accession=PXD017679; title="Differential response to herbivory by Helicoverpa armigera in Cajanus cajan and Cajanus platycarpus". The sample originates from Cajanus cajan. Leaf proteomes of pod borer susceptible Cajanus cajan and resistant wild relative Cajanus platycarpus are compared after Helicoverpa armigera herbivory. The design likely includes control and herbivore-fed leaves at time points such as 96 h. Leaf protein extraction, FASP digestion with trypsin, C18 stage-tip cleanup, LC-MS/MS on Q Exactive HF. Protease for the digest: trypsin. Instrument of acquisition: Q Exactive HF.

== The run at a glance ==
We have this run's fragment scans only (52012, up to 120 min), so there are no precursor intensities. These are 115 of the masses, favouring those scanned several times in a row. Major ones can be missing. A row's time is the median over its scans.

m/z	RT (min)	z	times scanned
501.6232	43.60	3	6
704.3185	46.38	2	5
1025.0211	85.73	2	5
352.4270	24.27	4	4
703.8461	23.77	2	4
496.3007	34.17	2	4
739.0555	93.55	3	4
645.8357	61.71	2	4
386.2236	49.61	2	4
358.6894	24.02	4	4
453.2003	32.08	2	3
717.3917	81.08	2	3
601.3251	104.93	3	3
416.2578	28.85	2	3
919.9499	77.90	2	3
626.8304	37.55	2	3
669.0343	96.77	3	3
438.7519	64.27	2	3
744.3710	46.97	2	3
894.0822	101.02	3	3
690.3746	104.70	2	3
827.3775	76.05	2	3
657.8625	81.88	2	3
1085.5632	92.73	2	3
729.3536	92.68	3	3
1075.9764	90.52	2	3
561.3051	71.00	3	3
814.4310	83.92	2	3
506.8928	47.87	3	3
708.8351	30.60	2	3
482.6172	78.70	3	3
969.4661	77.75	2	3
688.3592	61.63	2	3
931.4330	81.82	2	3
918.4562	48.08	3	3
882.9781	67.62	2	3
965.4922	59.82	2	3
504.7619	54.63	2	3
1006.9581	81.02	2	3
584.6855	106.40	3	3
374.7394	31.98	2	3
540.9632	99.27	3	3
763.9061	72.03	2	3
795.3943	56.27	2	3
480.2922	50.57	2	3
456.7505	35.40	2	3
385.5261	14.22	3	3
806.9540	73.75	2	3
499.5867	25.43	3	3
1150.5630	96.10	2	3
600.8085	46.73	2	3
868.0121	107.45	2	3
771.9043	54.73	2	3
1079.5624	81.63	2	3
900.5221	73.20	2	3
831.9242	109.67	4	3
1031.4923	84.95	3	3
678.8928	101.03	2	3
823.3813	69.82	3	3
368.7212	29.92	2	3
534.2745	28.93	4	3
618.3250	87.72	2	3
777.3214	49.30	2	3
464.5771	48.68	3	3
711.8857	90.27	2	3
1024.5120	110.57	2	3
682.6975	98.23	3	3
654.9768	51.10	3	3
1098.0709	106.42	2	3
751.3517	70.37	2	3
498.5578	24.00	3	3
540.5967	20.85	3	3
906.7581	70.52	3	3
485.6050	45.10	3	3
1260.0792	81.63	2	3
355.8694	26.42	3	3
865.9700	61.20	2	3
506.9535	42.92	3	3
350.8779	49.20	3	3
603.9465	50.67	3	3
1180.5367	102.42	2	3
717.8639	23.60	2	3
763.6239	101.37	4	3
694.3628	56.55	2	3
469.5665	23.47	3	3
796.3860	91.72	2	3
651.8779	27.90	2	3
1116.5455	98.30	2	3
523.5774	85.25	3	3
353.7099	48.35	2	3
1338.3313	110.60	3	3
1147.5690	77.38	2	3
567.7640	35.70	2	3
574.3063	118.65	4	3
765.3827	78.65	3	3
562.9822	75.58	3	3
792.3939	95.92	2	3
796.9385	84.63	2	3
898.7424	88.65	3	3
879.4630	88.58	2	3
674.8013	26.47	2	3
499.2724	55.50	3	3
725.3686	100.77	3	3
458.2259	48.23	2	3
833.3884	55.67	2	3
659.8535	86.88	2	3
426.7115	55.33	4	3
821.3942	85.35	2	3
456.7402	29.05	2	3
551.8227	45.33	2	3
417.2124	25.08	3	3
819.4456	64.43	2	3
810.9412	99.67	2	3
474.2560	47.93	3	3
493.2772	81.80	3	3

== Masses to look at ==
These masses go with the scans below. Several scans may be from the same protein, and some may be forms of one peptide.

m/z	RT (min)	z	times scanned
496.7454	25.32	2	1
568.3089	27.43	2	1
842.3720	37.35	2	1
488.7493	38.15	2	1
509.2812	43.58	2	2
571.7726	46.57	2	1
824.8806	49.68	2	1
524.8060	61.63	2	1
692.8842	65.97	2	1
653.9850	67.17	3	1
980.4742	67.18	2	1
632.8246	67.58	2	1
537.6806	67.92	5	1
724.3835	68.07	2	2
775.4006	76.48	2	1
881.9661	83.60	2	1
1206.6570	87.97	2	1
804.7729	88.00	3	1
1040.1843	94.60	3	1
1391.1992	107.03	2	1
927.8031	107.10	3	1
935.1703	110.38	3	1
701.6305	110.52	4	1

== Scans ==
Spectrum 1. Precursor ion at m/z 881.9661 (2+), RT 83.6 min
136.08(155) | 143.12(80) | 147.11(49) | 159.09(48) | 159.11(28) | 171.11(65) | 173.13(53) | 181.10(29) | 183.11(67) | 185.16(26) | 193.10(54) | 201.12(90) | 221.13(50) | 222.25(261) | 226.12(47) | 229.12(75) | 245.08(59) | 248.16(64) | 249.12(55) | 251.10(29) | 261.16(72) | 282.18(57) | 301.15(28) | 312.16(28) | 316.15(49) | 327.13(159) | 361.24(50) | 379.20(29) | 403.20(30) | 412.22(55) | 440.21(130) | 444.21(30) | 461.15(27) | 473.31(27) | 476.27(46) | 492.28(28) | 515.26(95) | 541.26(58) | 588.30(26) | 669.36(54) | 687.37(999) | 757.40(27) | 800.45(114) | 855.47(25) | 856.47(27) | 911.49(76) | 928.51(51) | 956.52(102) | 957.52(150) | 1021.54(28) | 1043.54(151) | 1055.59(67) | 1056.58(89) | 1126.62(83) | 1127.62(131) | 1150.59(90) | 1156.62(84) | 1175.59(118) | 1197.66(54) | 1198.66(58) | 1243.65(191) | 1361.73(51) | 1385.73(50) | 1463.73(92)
Assigned peaks:
147.11  y1 +K
248.16  y2 +T
361.24  y3 +I
476.27  y4 +D
687.37  y6 +PN
800.45  y7 +I
928.51  y8 +Q
1043.54  y9 +D
1156.62  y10 +L
1243.65  y11 +S
1463.73  y13 +GY
201.12  b2 +LS
669.36  y6-18
911.49  y8-17
183.11  b2-18
282.18  b3-18
173.13  a2
229.12  internal LD
251.10  internal YS
316.15  internal SLD
327.13  internal PND
440.21  internal IPND
444.21  internal SLDQ
541.26  internal PNDIT
136.08  imm. Y
Sequence: LSVGYSLDQIPNDITK - 99%
Protein: Carbamoyl-phosphate synthase large chain (KK1_014037, A0A151SV23)
Likely co-fragmented peptide: DGIDYAAVTVQLPGGER (2+, m/z 880.94): y5 515.26, y8 855.47, y9 956.52, y10 1055.59, y11 1126.62, y12 1197.66

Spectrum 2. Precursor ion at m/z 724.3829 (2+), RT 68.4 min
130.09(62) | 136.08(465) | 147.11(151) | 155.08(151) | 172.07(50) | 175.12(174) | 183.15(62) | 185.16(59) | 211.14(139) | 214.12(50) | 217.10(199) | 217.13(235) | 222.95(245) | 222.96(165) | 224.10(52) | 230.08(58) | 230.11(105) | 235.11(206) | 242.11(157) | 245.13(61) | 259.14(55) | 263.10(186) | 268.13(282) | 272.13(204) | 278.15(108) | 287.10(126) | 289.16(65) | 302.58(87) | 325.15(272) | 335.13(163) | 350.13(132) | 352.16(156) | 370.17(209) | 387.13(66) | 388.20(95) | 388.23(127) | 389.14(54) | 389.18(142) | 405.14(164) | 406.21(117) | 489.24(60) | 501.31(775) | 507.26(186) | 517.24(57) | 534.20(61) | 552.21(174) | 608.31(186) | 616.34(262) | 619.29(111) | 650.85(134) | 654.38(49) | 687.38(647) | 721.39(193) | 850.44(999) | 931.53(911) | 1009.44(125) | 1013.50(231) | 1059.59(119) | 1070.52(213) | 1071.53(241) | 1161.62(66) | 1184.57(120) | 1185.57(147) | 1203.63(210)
Assigned peaks:
147.11  y1 +K
278.15  y2 +M
406.21  y3 +Q
507.26  y4 +T
608.31  y5 +T
721.39  y6 +L
931.53  y8 +PI
1059.59  y9 +Q
1203.63  y11 +GS
650.85  y12^2+ +P
245.13  b2 +FP
389.18  b4 +GS
517.24  b5 +Q
130.09  y1-17
388.20  y3-18
489.24  y4-18
217.13  a2
224.10  internal PGS-18
242.11  internal PGS
370.17  internal PGSQ
654.38  internal PILTTQ
Sequence: FPGSQPILTTQMK - 99%
Protein: Carbamoyl-phosphate synthase large chain (KK1_014037, A0A151SV23)
Likely co-fragmented peptide: FDNGYYADLVNR (2+, m/z 723.84): y1 175.12, b2 263.10, y2 289.16, y3 388.23, y4 501.31, y5 616.34, y6 687.38, y7 850.44, y8 1013.50, y9 1070.52, y10 1184.57

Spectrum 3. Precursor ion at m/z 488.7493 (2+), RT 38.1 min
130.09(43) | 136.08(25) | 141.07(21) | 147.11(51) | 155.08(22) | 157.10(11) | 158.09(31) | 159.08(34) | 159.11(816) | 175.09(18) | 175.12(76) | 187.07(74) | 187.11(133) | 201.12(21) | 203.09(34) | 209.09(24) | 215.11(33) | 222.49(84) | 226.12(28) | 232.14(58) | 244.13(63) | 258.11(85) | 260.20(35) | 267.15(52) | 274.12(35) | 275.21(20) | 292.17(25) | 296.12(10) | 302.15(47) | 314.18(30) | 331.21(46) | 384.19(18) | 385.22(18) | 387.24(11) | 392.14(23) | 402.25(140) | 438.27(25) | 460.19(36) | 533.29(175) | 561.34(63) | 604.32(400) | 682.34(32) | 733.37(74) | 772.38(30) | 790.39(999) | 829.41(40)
Assigned peaks:
175.12  y1 +R
232.14  y2 +G
331.21  y3 +V
402.25  y4 +A
533.29  y5 +M
267.15  y5^2+
604.32  y6 +A
733.37  y7 +E
790.39  y8 +G
187.11  b2 +SV
244.13  b3 +G
158.09  y1-17
215.11  y2-17
314.18  y3-17
385.22  y4-17
772.38  y8-18
226.12  b3-18
159.11  a2
157.10  internal VG
159.08  internal GE-28
175.09  internal AM-28
187.07  internal GE
203.09  internal AM
258.11  internal GEA
274.12  internal AMA
Sequence: SVGEAMAVGR - 99%
Protein: Carbamoyl-phosphate synthase large chain (KK1_014037, A0A151SV23)

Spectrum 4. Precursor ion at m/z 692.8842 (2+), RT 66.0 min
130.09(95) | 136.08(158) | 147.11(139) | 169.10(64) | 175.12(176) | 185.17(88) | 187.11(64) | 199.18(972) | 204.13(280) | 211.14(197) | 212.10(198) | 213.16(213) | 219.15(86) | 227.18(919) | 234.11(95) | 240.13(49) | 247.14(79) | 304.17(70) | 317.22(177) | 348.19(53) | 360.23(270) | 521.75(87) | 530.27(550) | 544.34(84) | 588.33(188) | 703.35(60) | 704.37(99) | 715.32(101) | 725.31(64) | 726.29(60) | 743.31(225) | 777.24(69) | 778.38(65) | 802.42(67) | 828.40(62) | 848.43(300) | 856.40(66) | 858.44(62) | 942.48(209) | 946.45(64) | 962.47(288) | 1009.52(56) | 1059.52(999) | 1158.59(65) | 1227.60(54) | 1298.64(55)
Assigned peaks:
147.11  y1 +K
204.13  y2 +G
317.22  y3 +I
544.34  y6 +GGI
704.37  y7 +C(+57.02)
848.43  y9 +GS
962.47  y10 +N
1059.52  y11 +P
530.27  y11^2+
1158.59  y12 +V
227.18  b2 +LI
130.09  y1-17
187.11  y2-17
521.75  y11-17^2+
199.18  a2
185.17  internal IV-28
212.10  internal PN
213.16  internal IV
Sequence: LIVPNGSC(+57.02)GGIIGK - 99%
Protein: RNA-binding protein Nova-1 (KK1_023080, A0A151T0U1)

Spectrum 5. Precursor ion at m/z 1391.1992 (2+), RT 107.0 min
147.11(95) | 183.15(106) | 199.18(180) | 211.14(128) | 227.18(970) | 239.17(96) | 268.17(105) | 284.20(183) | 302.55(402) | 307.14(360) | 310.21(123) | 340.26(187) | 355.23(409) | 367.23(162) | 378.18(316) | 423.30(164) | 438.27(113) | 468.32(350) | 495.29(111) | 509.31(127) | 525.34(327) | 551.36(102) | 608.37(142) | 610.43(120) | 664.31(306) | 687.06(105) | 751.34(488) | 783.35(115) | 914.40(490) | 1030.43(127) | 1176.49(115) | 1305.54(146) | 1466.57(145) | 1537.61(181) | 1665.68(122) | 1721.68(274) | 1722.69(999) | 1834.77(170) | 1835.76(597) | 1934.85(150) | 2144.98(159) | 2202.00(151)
Assigned peaks:
147.11  y1 +K
307.14  y2 +C(+57.02)
378.18  y3 +A
664.31  y6 +GTQ
751.34  y7 +S
914.40  y8 +Y
1176.49  y10 +FD
1305.54  y11 +E
1721.68  y15
1834.77  y16 +I
227.18  b2 +IL
340.26  b3 +I
199.18  a2
183.15  internal PI-28
211.14  internal PI
268.17  internal GPI
284.20  internal ILG
310.21  internal PIV
355.23  internal ILGA
367.23  internal GPIV
423.30  internal PIVI
608.37  internal PIVIGQ
Sequence: ILILGAGPIVIGQAC(+57.02)EFDYSGTQAC(+57.02)K - 90%
Protein: Carbamoyl-phosphate synthase large chain (KK1_014037, A0A151SV23)

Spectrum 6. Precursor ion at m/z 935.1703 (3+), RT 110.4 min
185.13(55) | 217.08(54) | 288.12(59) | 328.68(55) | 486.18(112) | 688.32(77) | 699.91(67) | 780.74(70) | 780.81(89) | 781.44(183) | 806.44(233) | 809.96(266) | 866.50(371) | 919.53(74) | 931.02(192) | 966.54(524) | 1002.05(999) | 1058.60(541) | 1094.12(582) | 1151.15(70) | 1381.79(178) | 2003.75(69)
Assigned peaks:
699.91  y13^2+
781.44  y14^2+ +Y
809.96  y15^2+ +G
866.50  y16^2+ +I
931.02  y17^2+ +E
966.54  y18^2+ +A
1002.05  y19^2+ +A
1058.60  y20^2+ +I
1094.12  y21^2+ +A
217.08  b2 +SE
688.32  b7
1381.79  y13-17
486.18  b5-18
185.13  internal AL
288.12  internal TDA
Sequence: SETDALAIAAEIGYPVVVRPSYVLGGR - 90%
Protein: Carbamoyl-phosphate synthase large chain (KK1_014037, A0A151SV23)

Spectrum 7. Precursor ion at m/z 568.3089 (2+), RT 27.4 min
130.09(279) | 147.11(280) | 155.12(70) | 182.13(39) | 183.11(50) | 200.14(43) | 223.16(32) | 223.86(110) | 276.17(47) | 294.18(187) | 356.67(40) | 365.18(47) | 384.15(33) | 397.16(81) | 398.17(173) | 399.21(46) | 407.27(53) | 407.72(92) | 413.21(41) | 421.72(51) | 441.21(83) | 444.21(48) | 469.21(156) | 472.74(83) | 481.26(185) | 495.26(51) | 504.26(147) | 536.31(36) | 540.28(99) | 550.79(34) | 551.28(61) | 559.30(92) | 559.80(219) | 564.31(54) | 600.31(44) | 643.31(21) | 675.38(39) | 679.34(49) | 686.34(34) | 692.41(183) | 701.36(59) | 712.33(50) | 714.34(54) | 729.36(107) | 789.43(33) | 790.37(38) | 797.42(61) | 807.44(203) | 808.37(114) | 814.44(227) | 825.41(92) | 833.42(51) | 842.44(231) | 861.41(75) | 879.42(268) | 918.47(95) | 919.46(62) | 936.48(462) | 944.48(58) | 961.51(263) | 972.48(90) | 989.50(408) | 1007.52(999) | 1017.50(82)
Assigned peaks:
147.11  y1 +K
294.18  y2 +F
407.27  y3 +L
536.31  y4 +E
692.41  y5 +R
807.44  y6 +D
936.48  y7 +E
1007.52  y8 +A
504.26  y8^2+
200.14  b2 +KA
444.21  b4 +ED
600.31  b5 +R
729.36  b6 +E
365.18  b6^2+
842.44  b7 +L
421.72  b7^2+
989.50  b8 +F
495.26  b8^2+
130.09  y1-17
276.17  y2-18
675.38  y5-17
789.43  y6-18
918.47  y7-18
919.46  y7-17
182.13  b2-18
183.11  b2-17
712.33  b6-17
356.67  b6-17^2+
825.41  b7-17
413.21  b7-17^2+
972.48  b8-17
701.36  a6
814.44  a7
961.51  a8
559.30  precursor-18^2+
559.80  precursor-17^2+
Sequence: KAEDRELFK - 99%
Protein: Carbamoyl-phosphate synthase large chain (KK1_014037, A0A151SV23)

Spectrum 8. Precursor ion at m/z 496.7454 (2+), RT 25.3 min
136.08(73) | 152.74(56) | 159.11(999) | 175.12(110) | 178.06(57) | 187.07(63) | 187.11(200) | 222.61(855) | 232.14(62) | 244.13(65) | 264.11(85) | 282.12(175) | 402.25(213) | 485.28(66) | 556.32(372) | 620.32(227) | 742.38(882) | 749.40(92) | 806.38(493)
Against scan 3, the neutral mass is about 15.99 Da heavier. The peaks in common include that scan's b2, b3, y1, y2 and y4. Shifted by that mass: that scan's y6 to 620.32, y8 to 806.38.
Assigned peaks:
175.12  y1 +R
232.14  y2 +G
402.25  y4 +AV
620.32  y6 +AM(+15.99)
806.38  y8 +GE
187.11  b2 +SV
244.13  b3 +G
485.28  y5-64
556.32  y6-64
742.38  y8-64
159.11  a2
187.07  internal GE
Sequence: SVGEAM(+15.99)AVGR - 99%
Protein: Carbamoyl-phosphate synthase large chain (KK1_014037, A0A151SV23)

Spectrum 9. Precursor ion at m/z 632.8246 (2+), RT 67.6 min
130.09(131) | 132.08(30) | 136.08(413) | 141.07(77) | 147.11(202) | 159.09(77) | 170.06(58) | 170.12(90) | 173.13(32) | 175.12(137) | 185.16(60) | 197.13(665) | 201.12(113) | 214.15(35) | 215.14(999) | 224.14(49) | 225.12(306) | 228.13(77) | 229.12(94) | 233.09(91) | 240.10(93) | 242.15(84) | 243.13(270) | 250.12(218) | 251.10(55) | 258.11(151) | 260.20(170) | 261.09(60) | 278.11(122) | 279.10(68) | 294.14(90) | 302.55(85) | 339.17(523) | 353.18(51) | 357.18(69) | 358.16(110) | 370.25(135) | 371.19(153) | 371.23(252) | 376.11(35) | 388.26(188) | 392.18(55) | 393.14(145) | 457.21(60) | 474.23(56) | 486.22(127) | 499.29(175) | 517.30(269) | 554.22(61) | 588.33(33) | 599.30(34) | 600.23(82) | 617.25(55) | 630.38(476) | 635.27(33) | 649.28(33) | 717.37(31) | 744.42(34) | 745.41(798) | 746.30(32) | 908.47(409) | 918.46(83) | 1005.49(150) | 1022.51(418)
Assigned peaks:
147.11  y1 +K
260.20  y2 +L
388.26  y3 +Q
517.30  y4 +E
630.38  y5 +L
745.41  y6 +D
908.47  y7 +Y
1022.51  y8 +N
243.13  b2 +EL
357.18  b3 +N
635.27  b5 +YD
130.09  y1-17
370.25  y3-18
371.23  y3-17
499.29  y4-18
1005.49  y8-17
225.12  b2-18
339.17  b3-18
617.25  b5-18
215.14  a2
201.12  internal DL-28
214.15  internal QL-28
228.13  internal LN
229.12  internal DL
240.10  internal EQ-18
242.15  internal QL
250.12  internal NY-28
251.10  internal YD-28
258.11  internal EQ
278.11  internal NY
279.10  internal YD
353.18  internal LEQ-18
358.16  internal DLE
371.19  internal LEQ
392.18  internal YDL
393.14  internal NYD
486.22  internal DLEQ
136.08  imm. Y
Sequence: ELNYDLEQLK - 99%
Protein: Carbamoyl-phosphate synthase large chain (KK1_014037, A0A151SV23)

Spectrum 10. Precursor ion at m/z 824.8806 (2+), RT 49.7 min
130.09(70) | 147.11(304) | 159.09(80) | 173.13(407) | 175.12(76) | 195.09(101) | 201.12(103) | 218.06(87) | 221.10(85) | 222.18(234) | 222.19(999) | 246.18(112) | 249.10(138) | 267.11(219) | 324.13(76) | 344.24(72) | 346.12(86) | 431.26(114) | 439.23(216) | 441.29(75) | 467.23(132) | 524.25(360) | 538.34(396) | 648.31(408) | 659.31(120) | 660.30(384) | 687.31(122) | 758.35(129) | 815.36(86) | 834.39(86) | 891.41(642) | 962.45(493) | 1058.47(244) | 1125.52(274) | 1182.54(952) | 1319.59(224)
Assigned peaks:
147.11  y1 +K
246.18  y2 +V
431.26  y4 +GQ
648.31  y6 +GC(+57.02)
834.39  y7 +W
891.41  y8 +G
962.45  y9 +A
1125.52  y10 +Y
1182.54  y11 +G
1319.59  y12 +H
660.30  y12^2+
201.12  b2 +SL
467.23  b4 +EH
524.25  b5 +G
687.31  b6 +Y
758.35  b7 +A
815.36  b8 +G
1058.47  b10 +WG
130.09  y1-17
173.13  a2
439.23  a4
659.31  a6
195.09  internal HG
218.06  internal GC(+57.02)
249.10  internal EH-18
267.11  internal EH
324.13  internal EHG
346.12  internal C(+57.02)GQ
159.09  imm. W
Sequence: SLEHGYAGWGC(+57.02)GQVK - 99%
Protein: Carbamoyl-phosphate synthase large chain (KK1_014037, A0A151SV23)

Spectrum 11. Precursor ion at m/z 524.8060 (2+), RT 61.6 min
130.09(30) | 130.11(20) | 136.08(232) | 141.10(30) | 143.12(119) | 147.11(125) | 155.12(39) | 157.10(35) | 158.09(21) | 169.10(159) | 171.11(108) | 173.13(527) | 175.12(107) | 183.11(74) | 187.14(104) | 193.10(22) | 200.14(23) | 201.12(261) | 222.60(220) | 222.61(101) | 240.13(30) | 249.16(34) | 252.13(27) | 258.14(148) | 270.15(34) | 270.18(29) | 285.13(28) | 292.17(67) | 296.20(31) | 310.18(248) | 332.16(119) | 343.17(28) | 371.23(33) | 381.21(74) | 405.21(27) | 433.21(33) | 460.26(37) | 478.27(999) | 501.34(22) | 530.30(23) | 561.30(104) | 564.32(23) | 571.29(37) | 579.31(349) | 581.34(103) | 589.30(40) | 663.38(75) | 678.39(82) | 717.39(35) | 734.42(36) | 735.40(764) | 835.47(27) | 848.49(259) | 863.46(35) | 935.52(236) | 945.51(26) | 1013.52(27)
Assigned peaks:
147.11  y1 +K
310.18  y2 +Y
381.21  y3 +A
478.27  y4 +P
579.31  y5 +T
678.39  y6 +V
735.40  y7 +G
848.49  y8 +L
935.52  y9 +S
201.12  b2 +LS
371.23  b4 +LG
130.09  y1-17
292.17  y2-18
460.26  y4-18
561.30  y5-18
717.39  y7-18
183.11  b2-18
296.20  b3-18
173.13  a2
141.10  internal PA-28
143.12  internal LG-28
157.10  internal GV
169.10  internal PA
171.11  internal LG
240.13  internal SLG-18
252.13  internal TPA-18
258.14  internal SLG
270.15  internal TPA
270.18  internal LGV
332.16  internal PAY
433.21  internal TPAY
136.08  imm. Y
Sequence: LSLGVTPAYK - 99%
Protein: Carbamoyl-phosphate synthase large chain (KK1_014037, A0A151SV23)

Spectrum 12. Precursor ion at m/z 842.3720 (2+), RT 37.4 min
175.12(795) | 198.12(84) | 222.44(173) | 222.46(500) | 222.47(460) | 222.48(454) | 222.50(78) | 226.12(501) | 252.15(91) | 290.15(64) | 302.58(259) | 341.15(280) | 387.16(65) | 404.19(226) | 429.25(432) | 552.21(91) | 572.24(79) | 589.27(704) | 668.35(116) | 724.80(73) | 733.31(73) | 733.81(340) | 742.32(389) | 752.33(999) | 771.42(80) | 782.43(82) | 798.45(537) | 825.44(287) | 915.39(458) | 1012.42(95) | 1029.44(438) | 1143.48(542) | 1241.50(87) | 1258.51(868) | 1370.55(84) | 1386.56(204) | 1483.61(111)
Assigned peaks:
175.12  y1 +R
290.15  y2 +D
404.19  y3 +N
589.27  y5 +GQ
752.33  y6 +Y
915.39  y7 +Y
1029.44  y8 +N
1143.48  y9 +N
572.24  y9^2+
1258.51  y10 +D
1386.56  y11 +Q
1483.61  y12 +P
742.32  y12^2+
387.16  y3-17
733.31  y12-18^2+
733.81  y12-17^2+
198.12  internal PQ-28
226.12  internal PQ
341.15  internal PQD
Sequence: ISPQDNNYYGQNDR - 99%
Protein: RNA-binding protein Nova-1 (KK1_023080, A0A151T0U1)

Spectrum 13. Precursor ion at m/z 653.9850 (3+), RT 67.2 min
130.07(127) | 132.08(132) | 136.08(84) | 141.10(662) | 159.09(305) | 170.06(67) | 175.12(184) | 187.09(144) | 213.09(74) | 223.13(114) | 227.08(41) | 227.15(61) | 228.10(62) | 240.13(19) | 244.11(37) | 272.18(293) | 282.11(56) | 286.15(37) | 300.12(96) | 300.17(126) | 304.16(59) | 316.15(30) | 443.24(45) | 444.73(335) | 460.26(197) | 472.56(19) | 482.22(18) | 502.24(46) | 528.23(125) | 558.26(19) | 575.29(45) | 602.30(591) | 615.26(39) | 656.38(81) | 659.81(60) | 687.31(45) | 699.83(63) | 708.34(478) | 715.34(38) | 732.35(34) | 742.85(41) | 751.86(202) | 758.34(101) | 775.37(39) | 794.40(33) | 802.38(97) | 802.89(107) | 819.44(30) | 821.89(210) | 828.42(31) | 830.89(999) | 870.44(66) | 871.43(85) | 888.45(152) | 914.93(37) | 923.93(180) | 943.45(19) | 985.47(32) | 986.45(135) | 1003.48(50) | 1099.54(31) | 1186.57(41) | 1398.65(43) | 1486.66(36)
Assigned peaks:
175.12  y1 +R
304.16  y2 +E
460.26  y3 +R
575.29  y4 +D
775.37  y6 +AE
888.45  y7 +I
444.73  y7^2+
1003.48  y8 +D
502.24  y8^2+
602.30  y10^2+ +SI
659.81  y11^2+ +D
708.34  y12^2+ +P
751.86  y13^2+ +S
802.38  y14^2+ +T
830.89  y15^2+ +G
923.93  y16^2+ +W
300.17  b2 +IW
286.15  y2-18
443.24  y3-17
558.26  y4-17
687.31  y5-17
758.34  y6-17
870.44  y7-18
871.43  y7-17
985.47  y8-18
986.45  y8-17
1099.54  y9-17
1186.57  y10-17
1398.65  y12-17
699.83  y12-17^2+
742.85  y13-18^2+
821.89  y15-18^2+
914.93  y16-18^2+
272.18  a2
213.09  internal PD
244.11  internal WG
282.11  internal SPD-18
300.12  internal SPD
316.15  internal DSI
528.23  internal PDSID
159.09  imm. W
802.89  y14^2+ 13C
Sequence: IWGTSPDSIDIAEDRER - 99%
Protein: Carbamoyl-phosphate synthase large chain (KK1_014037, A0A151SV23)

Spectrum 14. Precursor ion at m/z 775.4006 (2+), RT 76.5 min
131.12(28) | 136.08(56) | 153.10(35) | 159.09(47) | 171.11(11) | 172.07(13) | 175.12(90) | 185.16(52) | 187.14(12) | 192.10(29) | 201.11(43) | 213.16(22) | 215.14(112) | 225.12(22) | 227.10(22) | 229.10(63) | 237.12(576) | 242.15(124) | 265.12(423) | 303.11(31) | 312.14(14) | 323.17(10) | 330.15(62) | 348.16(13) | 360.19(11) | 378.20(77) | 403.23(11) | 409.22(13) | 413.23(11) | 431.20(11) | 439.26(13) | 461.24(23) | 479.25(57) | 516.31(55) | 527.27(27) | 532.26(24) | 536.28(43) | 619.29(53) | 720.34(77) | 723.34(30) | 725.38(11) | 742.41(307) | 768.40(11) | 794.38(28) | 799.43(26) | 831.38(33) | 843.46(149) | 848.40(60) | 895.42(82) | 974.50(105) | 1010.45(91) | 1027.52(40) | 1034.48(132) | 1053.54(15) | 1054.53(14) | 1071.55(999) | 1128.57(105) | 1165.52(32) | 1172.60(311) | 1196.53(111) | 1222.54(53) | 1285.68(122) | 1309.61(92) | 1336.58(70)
Assigned peaks: no ion series assigned
Sequence: not identified

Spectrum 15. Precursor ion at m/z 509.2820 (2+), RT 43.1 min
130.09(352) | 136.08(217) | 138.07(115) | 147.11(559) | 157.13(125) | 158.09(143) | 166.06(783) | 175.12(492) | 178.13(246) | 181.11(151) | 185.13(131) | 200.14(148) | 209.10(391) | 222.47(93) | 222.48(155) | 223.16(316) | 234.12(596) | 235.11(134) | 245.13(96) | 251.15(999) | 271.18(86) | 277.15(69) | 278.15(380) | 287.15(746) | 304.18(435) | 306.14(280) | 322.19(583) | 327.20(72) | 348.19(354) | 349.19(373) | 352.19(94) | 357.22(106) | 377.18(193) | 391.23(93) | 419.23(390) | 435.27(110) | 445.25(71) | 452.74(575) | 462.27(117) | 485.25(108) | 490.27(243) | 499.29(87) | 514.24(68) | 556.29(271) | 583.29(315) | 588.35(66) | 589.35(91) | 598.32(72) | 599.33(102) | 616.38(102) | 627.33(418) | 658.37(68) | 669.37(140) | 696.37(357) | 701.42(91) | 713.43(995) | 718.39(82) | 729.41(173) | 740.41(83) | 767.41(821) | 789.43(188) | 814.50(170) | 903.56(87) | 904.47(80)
Assigned peaks:
147.11  y1 +K
278.15  y2 +M
349.19  y3 +A
583.29  y5 +YA
696.37  y6 +I
767.41  y7 +A
904.47  y8 +H
452.74  y8^2+
251.15  b2 +IH
322.19  b3 +A
435.27  b4 +I
669.37  b6 +YA
740.41  b7 +A
130.09  y1-17
304.18  b3-18
223.16  a2
157.13  internal AI-28
181.11  internal HA-28
185.13  internal AI
209.10  internal HA
235.11  internal YA
277.15  internal IY
306.14  internal YAA
348.19  internal AIY
419.23  internal AIYA
485.25  internal HAIY
136.08  imm. Y
Sequence: IHAIYAAMK - 99%
Protein: Carbamoyl-phosphate synthase large chain (KK1_014037, A0A151SV23)

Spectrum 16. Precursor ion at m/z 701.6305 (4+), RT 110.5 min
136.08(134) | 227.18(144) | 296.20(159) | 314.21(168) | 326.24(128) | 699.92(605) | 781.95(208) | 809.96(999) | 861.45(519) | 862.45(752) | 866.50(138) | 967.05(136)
The same neutral mass as scan 6, at another charge and at about the same time. Recurring here: scan 6's y13^2+, y15^2+ and y16^2+.
Assigned peaks:
699.92  y13^2+
809.96  y15^2+ +GY
866.50  y16^2+ +I
296.20  internal PVV
136.08  imm. Y
Sequence: SETDALAIAAEIGYPVVVRPSYVLGGR - 60%; other - 40%
Protein: Carbamoyl-phosphate synthase large chain (KK1_014037, A0A151SV23), if the peptide is right

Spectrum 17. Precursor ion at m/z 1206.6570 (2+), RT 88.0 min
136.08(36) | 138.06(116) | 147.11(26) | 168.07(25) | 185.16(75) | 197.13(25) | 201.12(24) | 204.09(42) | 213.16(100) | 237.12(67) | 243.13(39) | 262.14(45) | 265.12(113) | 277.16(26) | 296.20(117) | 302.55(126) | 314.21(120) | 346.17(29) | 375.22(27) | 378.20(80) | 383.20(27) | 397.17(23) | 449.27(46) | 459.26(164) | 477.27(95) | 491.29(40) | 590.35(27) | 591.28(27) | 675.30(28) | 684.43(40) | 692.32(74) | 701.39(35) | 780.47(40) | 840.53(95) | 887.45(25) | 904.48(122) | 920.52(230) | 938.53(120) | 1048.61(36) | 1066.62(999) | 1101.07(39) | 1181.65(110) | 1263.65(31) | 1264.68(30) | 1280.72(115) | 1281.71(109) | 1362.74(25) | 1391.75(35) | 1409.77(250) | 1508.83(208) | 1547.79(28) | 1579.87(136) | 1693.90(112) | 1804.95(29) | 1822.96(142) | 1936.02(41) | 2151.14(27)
Assigned peaks:
147.11  y1 +K
262.14  y2 +D
375.22  y3 +I
684.43  y6 +PVL
840.53  y7 +R
1066.62  y9 +PE
1181.65  y10 +D
1280.72  y11 +V
1409.77  y12 +E
1508.83  y13 +V
1579.87  y14 +A
1693.90  y15 +N
1822.96  y16 +E
213.16  b2 +LV
314.21  b3 +T
477.27  b4 +Y
590.35  b5 +L
904.48  b8 +ENA
1048.61  y9-18
1391.75  y12-18
1804.95  y16-18
296.20  b3-18
459.26  b4-18
701.39  b6-18
887.45  b8-17
185.16  a2
449.27  a4
197.13  internal PV
201.12  internal VT
237.12  internal TY-28
243.13  internal LE
265.12  internal TY
277.16  internal YL
378.20  internal TYL
383.20  internal PER
136.08  imm. Y
Sequence: LVTYLENAVEVDPERPVLIDK - 99%
Protein: Carbamoyl-phosphate synthase large chain (KK1_014037, A0A151SV23)

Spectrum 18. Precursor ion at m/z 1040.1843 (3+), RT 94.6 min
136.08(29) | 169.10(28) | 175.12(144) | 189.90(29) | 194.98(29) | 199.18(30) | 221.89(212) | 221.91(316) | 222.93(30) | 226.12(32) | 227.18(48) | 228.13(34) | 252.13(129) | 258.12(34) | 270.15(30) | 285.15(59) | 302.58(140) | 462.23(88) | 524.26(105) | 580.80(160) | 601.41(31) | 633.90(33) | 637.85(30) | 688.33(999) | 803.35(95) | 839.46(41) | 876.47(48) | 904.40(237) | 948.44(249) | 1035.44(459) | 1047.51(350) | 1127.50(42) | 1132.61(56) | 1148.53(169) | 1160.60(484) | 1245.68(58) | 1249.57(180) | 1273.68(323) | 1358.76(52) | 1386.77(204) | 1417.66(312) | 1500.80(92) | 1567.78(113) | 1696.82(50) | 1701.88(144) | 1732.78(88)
Assigned peaks:
175.12  y1 +R
462.23  y4 +TAD
688.33  y6 +PE
803.35  y7 +D
904.40  y8 +T
1035.44  y9 +M
1148.53  y10 +I
1249.57  y11 +T
1417.66  y13 +PA
1732.78  y16 +NSN
948.44  b8
1047.51  b9 +V
524.26  b9^2+
1160.60  b10 +I
580.80  b10^2+
1273.68  b11 +L
1386.77  b12 +I
1500.80  b13 +N
1701.88  b15 +SN
1132.61  a10
1245.68  a11
1358.76  a12
169.10  internal PA
199.18  internal IL-28
227.18  internal IL
228.13  internal IN
252.13  internal PAT-18
270.15  internal PAT
136.08  imm. Y
Sequence: ALREEGYEVILINSNPATIMTDPETADR - 99%
Protein: Carbamoyl-phosphate synthase large chain (KK1_014037, A0A151SV23)

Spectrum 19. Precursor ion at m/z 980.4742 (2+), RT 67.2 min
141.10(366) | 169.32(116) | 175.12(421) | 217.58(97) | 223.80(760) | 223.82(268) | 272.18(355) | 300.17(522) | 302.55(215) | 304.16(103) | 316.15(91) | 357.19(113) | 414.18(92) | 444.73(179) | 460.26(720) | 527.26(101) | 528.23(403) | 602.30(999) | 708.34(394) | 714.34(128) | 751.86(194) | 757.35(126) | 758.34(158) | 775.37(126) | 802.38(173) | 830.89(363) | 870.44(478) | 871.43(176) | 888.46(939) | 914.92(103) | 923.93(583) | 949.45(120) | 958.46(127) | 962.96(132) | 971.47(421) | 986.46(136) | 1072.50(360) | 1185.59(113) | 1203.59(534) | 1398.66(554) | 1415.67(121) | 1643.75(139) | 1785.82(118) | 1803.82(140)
Same neutral mass as scan 13, in a different charge state and at about the same time. The peaks in common include that scan's y6, y7, y10^2+, y12^2+, y13^2+, y14^2+, y15^2+ and y16^2+.
Assigned peaks:
175.12  y1 +R
304.16  y2 +E
460.26  y3 +R
775.37  y6 +AED
888.46  y7 +I
1203.59  y10 +SID
602.30  y10^2+
1415.67  y12 +PD
708.34  y12^2+
751.86  y13^2+ +S
802.38  y14^2+ +T
830.89  y15^2+ +G
923.93  y16^2+ +W
300.17  b2 +IW
357.19  b3 +G
757.35  b7
1072.50  b10 +SID
1185.59  b11 +I
1785.82  b16
758.34  y6-17
870.44  y7-18
871.43  y7-17
986.46  y8-17
1398.66  y12-17
1643.75  y15-17
914.92  y16-18^2+
527.26  b5-18
272.18  a2
971.47  precursor-18^2+
316.15  internal DSI
528.23  internal PDSID
Sequence: IWGTSPDSIDIAEDRER - 99%
Protein: Carbamoyl-phosphate synthase large chain (KK1_014037, A0A151SV23)

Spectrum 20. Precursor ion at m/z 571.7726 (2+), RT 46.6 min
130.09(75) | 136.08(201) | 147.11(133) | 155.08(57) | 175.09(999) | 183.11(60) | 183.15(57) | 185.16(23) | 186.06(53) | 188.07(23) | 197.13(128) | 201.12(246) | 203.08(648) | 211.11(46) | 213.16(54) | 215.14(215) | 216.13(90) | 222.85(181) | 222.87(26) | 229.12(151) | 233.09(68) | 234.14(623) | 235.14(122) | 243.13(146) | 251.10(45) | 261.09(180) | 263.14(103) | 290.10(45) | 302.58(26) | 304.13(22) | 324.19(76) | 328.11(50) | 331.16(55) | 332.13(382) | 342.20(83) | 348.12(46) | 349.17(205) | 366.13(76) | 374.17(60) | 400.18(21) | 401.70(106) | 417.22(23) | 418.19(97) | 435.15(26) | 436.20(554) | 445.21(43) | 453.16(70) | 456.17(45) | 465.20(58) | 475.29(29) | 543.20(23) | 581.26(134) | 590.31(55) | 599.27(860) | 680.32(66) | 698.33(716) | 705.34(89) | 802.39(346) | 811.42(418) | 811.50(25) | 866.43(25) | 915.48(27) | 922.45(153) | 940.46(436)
Assigned peaks:
147.11  y1 +K
234.14  y2 +S
349.17  y3 +D
436.20  y4 +S
599.27  y5 +Y
698.33  y6 +V
811.42  y7 +I
940.46  y8 +E
203.08  b2 +AM
332.13  b3 +E
445.21  b4 +I
130.09  y1-17
216.13  y2-18
331.16  y3-18
418.19  y4-18
581.26  y5-18
680.32  y6-18
922.45  y8-18
175.09  a2
304.13  a3
417.22  a4
185.16  internal IV-28
213.16  internal IV
215.14  internal EI-28
233.09  internal ME-28
235.14  internal VY-28
243.13  internal EI
251.10  internal YS
261.09  internal ME
263.14  internal VY
290.10  internal SDS
324.19  internal EIV-18
342.20  internal EIV
348.12  internal YSD-18
366.13  internal YSD
374.17  internal MEI
453.16  internal YSDS
465.20  internal VYSD
136.08  imm. Y
Sequence: AMEIVYSDSK - 99%
Protein: Carbamoyl-phosphate synthase large chain (KK1_014037, A0A151SV23)

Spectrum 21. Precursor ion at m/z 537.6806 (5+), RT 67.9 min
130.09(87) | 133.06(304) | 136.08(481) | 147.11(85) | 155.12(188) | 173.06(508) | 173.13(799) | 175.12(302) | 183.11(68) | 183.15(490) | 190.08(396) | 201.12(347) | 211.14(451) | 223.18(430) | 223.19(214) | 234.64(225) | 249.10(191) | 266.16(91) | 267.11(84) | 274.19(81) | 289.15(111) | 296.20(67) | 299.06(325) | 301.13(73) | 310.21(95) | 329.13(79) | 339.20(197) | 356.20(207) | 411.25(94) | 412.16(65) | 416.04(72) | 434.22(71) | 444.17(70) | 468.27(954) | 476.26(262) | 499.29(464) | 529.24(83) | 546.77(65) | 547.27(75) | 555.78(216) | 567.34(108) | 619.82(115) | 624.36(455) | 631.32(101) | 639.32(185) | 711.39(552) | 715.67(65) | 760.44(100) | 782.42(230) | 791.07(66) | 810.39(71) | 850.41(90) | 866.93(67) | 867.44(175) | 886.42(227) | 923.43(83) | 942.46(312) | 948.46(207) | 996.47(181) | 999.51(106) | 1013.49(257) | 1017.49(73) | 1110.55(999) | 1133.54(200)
Assigned peaks:
175.12  y1 +R
274.19  y2 +V
411.25  y3 +H
468.27  y4 +G
234.64  y4^2+
567.34  y5 +V
624.36  y6 +G
711.39  y7 +S
356.20  y7^2+
782.42  y8 +A
942.46  y9 +C(+57.02)
1013.49  y10 +A
1110.55  y11 +P
555.78  y11^2+
619.82  y12^2+ +K
810.39  y15^2+ +DEH
866.93  y16^2+ +L
948.46  y17^2+ +Y
791.07  y21^3+
201.12  b2 +LS
996.47  y10-17
546.77  y11-18^2+
183.11  b2-18
296.20  b3-18
173.13  a2
183.15  internal LP-28
211.14  internal LP
249.10  internal EH-18
266.16  internal HK
267.11  internal EH
301.13  internal HY
329.13  internal PAC(+57.02)
339.20  internal PIQ
476.26  internal PIQH
529.24  internal HYLD
639.32  internal PIQHY
136.08  imm. Y
547.27  y11-18^2+ 13C
Sequence: LSLPIQHYLDEHKPAC(+57.02)ASGVGHVR - 99%
Protein: Carbamoyl-phosphate synthase large chain (KK1_014037, A0A151SV23)

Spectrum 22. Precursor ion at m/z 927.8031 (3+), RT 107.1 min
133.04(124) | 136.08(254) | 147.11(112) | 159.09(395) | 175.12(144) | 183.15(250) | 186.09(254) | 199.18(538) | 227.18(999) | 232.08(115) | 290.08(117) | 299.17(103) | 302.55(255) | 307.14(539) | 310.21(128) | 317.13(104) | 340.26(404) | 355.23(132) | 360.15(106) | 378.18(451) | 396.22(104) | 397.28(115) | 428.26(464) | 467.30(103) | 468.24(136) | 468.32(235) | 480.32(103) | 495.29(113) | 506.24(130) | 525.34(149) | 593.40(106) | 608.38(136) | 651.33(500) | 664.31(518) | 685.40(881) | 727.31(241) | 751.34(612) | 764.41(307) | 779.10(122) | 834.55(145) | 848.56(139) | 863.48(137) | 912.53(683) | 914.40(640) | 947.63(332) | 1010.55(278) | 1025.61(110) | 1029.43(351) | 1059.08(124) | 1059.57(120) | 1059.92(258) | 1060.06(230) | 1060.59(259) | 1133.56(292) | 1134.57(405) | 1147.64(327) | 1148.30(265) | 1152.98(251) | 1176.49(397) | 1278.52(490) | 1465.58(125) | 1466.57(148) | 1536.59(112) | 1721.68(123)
Same neutral mass as scan 5, in a different charge state and at about the same time. Recurring here: that scan's y1, y2, y3, y6, y7, y8, y10 and y15.
Assigned peaks:
147.11  y1 +K
307.14  y2 +C(+57.02)
378.18  y3 +A
506.24  y4 +Q
664.31  y6 +GT
751.34  y7 +S
914.40  y8 +Y
1029.43  y9 +D
1176.49  y10 +F
1465.58  y12 +C(+57.02)E
1536.59  y13 +A
1721.68  y15 +GQ
227.18  b2 +IL
340.26  b3 +I
848.56  b9
947.63  b10 +V
199.18  a2
186.09  internal GAG
299.17  internal IGQ
310.21  internal PIV
355.23  internal ILGA
397.28  internal LILG
480.32  internal PIVIG
608.38  internal PIVIGQ
133.04  imm. C(cam)
136.08  imm. Y
Sequence: ILILGAGPIVIGQAC(+57.02)EFDYSGTQAC(+57.02)K - 99%
Protein: Carbamoyl-phosphate synthase large chain (KK1_014037, A0A151SV23)

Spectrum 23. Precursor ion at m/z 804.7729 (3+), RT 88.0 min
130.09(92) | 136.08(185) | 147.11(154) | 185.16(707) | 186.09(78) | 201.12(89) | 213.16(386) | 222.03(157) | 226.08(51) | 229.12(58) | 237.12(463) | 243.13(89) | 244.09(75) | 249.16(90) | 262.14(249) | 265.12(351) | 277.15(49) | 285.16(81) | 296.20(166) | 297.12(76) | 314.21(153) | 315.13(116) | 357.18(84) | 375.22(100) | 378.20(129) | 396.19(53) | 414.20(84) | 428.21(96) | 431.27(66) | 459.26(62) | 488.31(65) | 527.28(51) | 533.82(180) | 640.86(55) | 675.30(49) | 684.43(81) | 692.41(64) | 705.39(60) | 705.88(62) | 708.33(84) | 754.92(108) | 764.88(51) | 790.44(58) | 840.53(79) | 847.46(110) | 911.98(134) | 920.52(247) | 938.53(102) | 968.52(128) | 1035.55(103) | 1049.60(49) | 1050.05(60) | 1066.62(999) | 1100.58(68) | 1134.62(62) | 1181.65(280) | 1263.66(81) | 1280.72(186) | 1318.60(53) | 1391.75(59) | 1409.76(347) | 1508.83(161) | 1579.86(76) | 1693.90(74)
Same neutral mass as scan 17, in a different charge state and at about the same time. Recurring here: scan 17's y7, y9, y10, y11, y12, y13, y14 and y15.
Assigned peaks:
147.11  y1 +K
262.14  y2 +D
375.22  y3 +I
488.31  y4 +L
684.43  y6 +PV
840.53  y7 +R
1066.62  y9 +PE
533.82  y9^2+
1181.65  y10 +D
1280.72  y11 +V
640.86  y11^2+
1409.76  y12 +E
705.39  y12^2+
1508.83  y13 +V
754.92  y13^2+
1579.86  y14 +A
790.44  y14^2+
1693.90  y15 +N
847.46  y15^2+
911.98  y16^2+ +E
968.52  y17^2+ +L
1050.05  y18^2+ +Y
1100.58  y19^2+ +T
213.16  b2 +LV
314.21  b3 +T
130.09  y1-17
1049.60  y9-17
1391.75  y12-18
296.20  b3-18
459.26  b4-18
185.16  a2
186.09  internal NA
201.12  internal VT
226.08  internal EN-18
229.12  internal VE
237.12  internal TY-28
243.13  internal LE
244.09  internal EN
249.16  internal YL-28
265.12  internal TY
277.15  internal YL
285.16  internal NAV
297.12  internal ENA-18
315.13  internal ENA
357.18  internal LEN
378.20  internal TYL
414.20  internal ENAV
428.21  internal LENA
692.41  internal PERPVL
136.08  imm. Y
705.88  y12^2+ 13C
Sequence: LVTYLENAVEVDPERPVLIDK - 99%
Protein: Carbamoyl-phosphate synthase large chain (KK1_014037, A0A151SV23)

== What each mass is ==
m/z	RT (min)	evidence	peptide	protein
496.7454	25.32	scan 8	SVGEAM(+15.99)AVGR	Carbamoyl-phosphate synthase large chain (A0A151SV23)
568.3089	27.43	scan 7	KAEDRELFK	Carbamoyl-phosphate synthase large chain (A0A151SV23)
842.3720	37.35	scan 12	ISPQDNNYYGQNDR	RNA-binding protein Nova-1 (A0A151T0U1)
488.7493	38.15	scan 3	SVGEAMAVGR	Carbamoyl-phosphate synthase large chain (A0A151SV23)
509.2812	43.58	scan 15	IHAIYAAMK	Carbamoyl-phosphate synthase large chain (A0A151SV23)
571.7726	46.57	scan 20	AMEIVYSDSK	Carbamoyl-phosphate synthase large chain (A0A151SV23)
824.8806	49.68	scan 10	SLEHGYAGWGC(+57.02)GQVK	Carbamoyl-phosphate synthase large chain (A0A151SV23)
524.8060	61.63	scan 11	LSLGVTPAYK	Carbamoyl-phosphate synthase large chain (A0A151SV23)
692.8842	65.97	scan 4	LIVPNGSC(+57.02)GGIIGK	RNA-binding protein Nova-1 (A0A151T0U1)
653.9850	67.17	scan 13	IWGTSPDSIDIAEDRER	Carbamoyl-phosphate synthase large chain (A0A151SV23)
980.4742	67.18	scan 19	IWGTSPDSIDIAEDRER	Carbamoyl-phosphate synthase large chain (A0A151SV23)
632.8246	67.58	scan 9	ELNYDLEQLK	Carbamoyl-phosphate synthase large chain (A0A151SV23)
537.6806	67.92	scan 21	LSLPIQHYLDEHKPAC(+57.02)ASGVGHVR	Carbamoyl-phosphate synthase large chain (A0A151SV23)
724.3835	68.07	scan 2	FPGSQPILTTQMK	Carbamoyl-phosphate synthase large chain (A0A151SV23)
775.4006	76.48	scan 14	no label	-
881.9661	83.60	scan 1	LSVGYSLDQIPNDITK	Carbamoyl-phosphate synthase large chain (A0A151SV23)
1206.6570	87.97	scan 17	LVTYLENAVEVDPERPVLIDK	Carbamoyl-phosphate synthase large chain (A0A151SV23)
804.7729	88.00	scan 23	LVTYLENAVEVDPERPVLIDK	Carbamoyl-phosphate synthase large chain (A0A151SV23)
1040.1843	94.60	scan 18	ALREEGYEVILINSNPATIMTDPETADR	Carbamoyl-phosphate synthase large chain (A0A151SV23)
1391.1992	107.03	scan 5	ILILGAGPIVIGQAC(+57.02)EFDYSGTQAC(+57.02)K	Carbamoyl-phosphate synthase large chain (A0A151SV23)
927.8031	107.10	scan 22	ILILGAGPIVIGQAC(+57.02)EFDYSGTQAC(+57.02)K	Carbamoyl-phosphate synthase large chain (A0A151SV23)
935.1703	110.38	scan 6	SETDALAIAAEIGYPVVVRPSYVLGGR	Carbamoyl-phosphate synthase large chain (A0A151SV23)
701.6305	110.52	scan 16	SETDALAIAAEIGYPVVVRPSYVLGGR (uncertain)	Carbamoyl-phosphate synthase large chain (A0A151SV23), if the peptide is right

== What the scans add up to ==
- Scans 1, 2, 3, 5, 6, 7, 8, 9, 10, 11, 13, 15, 17, 18, 19, 20, 21, 22 and 23: 15 peptides of Carbamoyl-phosphate synthase large chain (KK1_014037, A0A151SV23). These scans cover residues 81-134, 196-204, 316-331, 356-378, 390-414, 425-433, 507-516, 638-678 and 698-755 of its 1081 residues. Scan 16 may belong here too.
- Scans 4 and 12: 2 peptides of RNA-binding protein Nova-1 (KK1_023080, A0A151T0U1). These scans cover residues 126-139 and 157-170 of its 335 residues.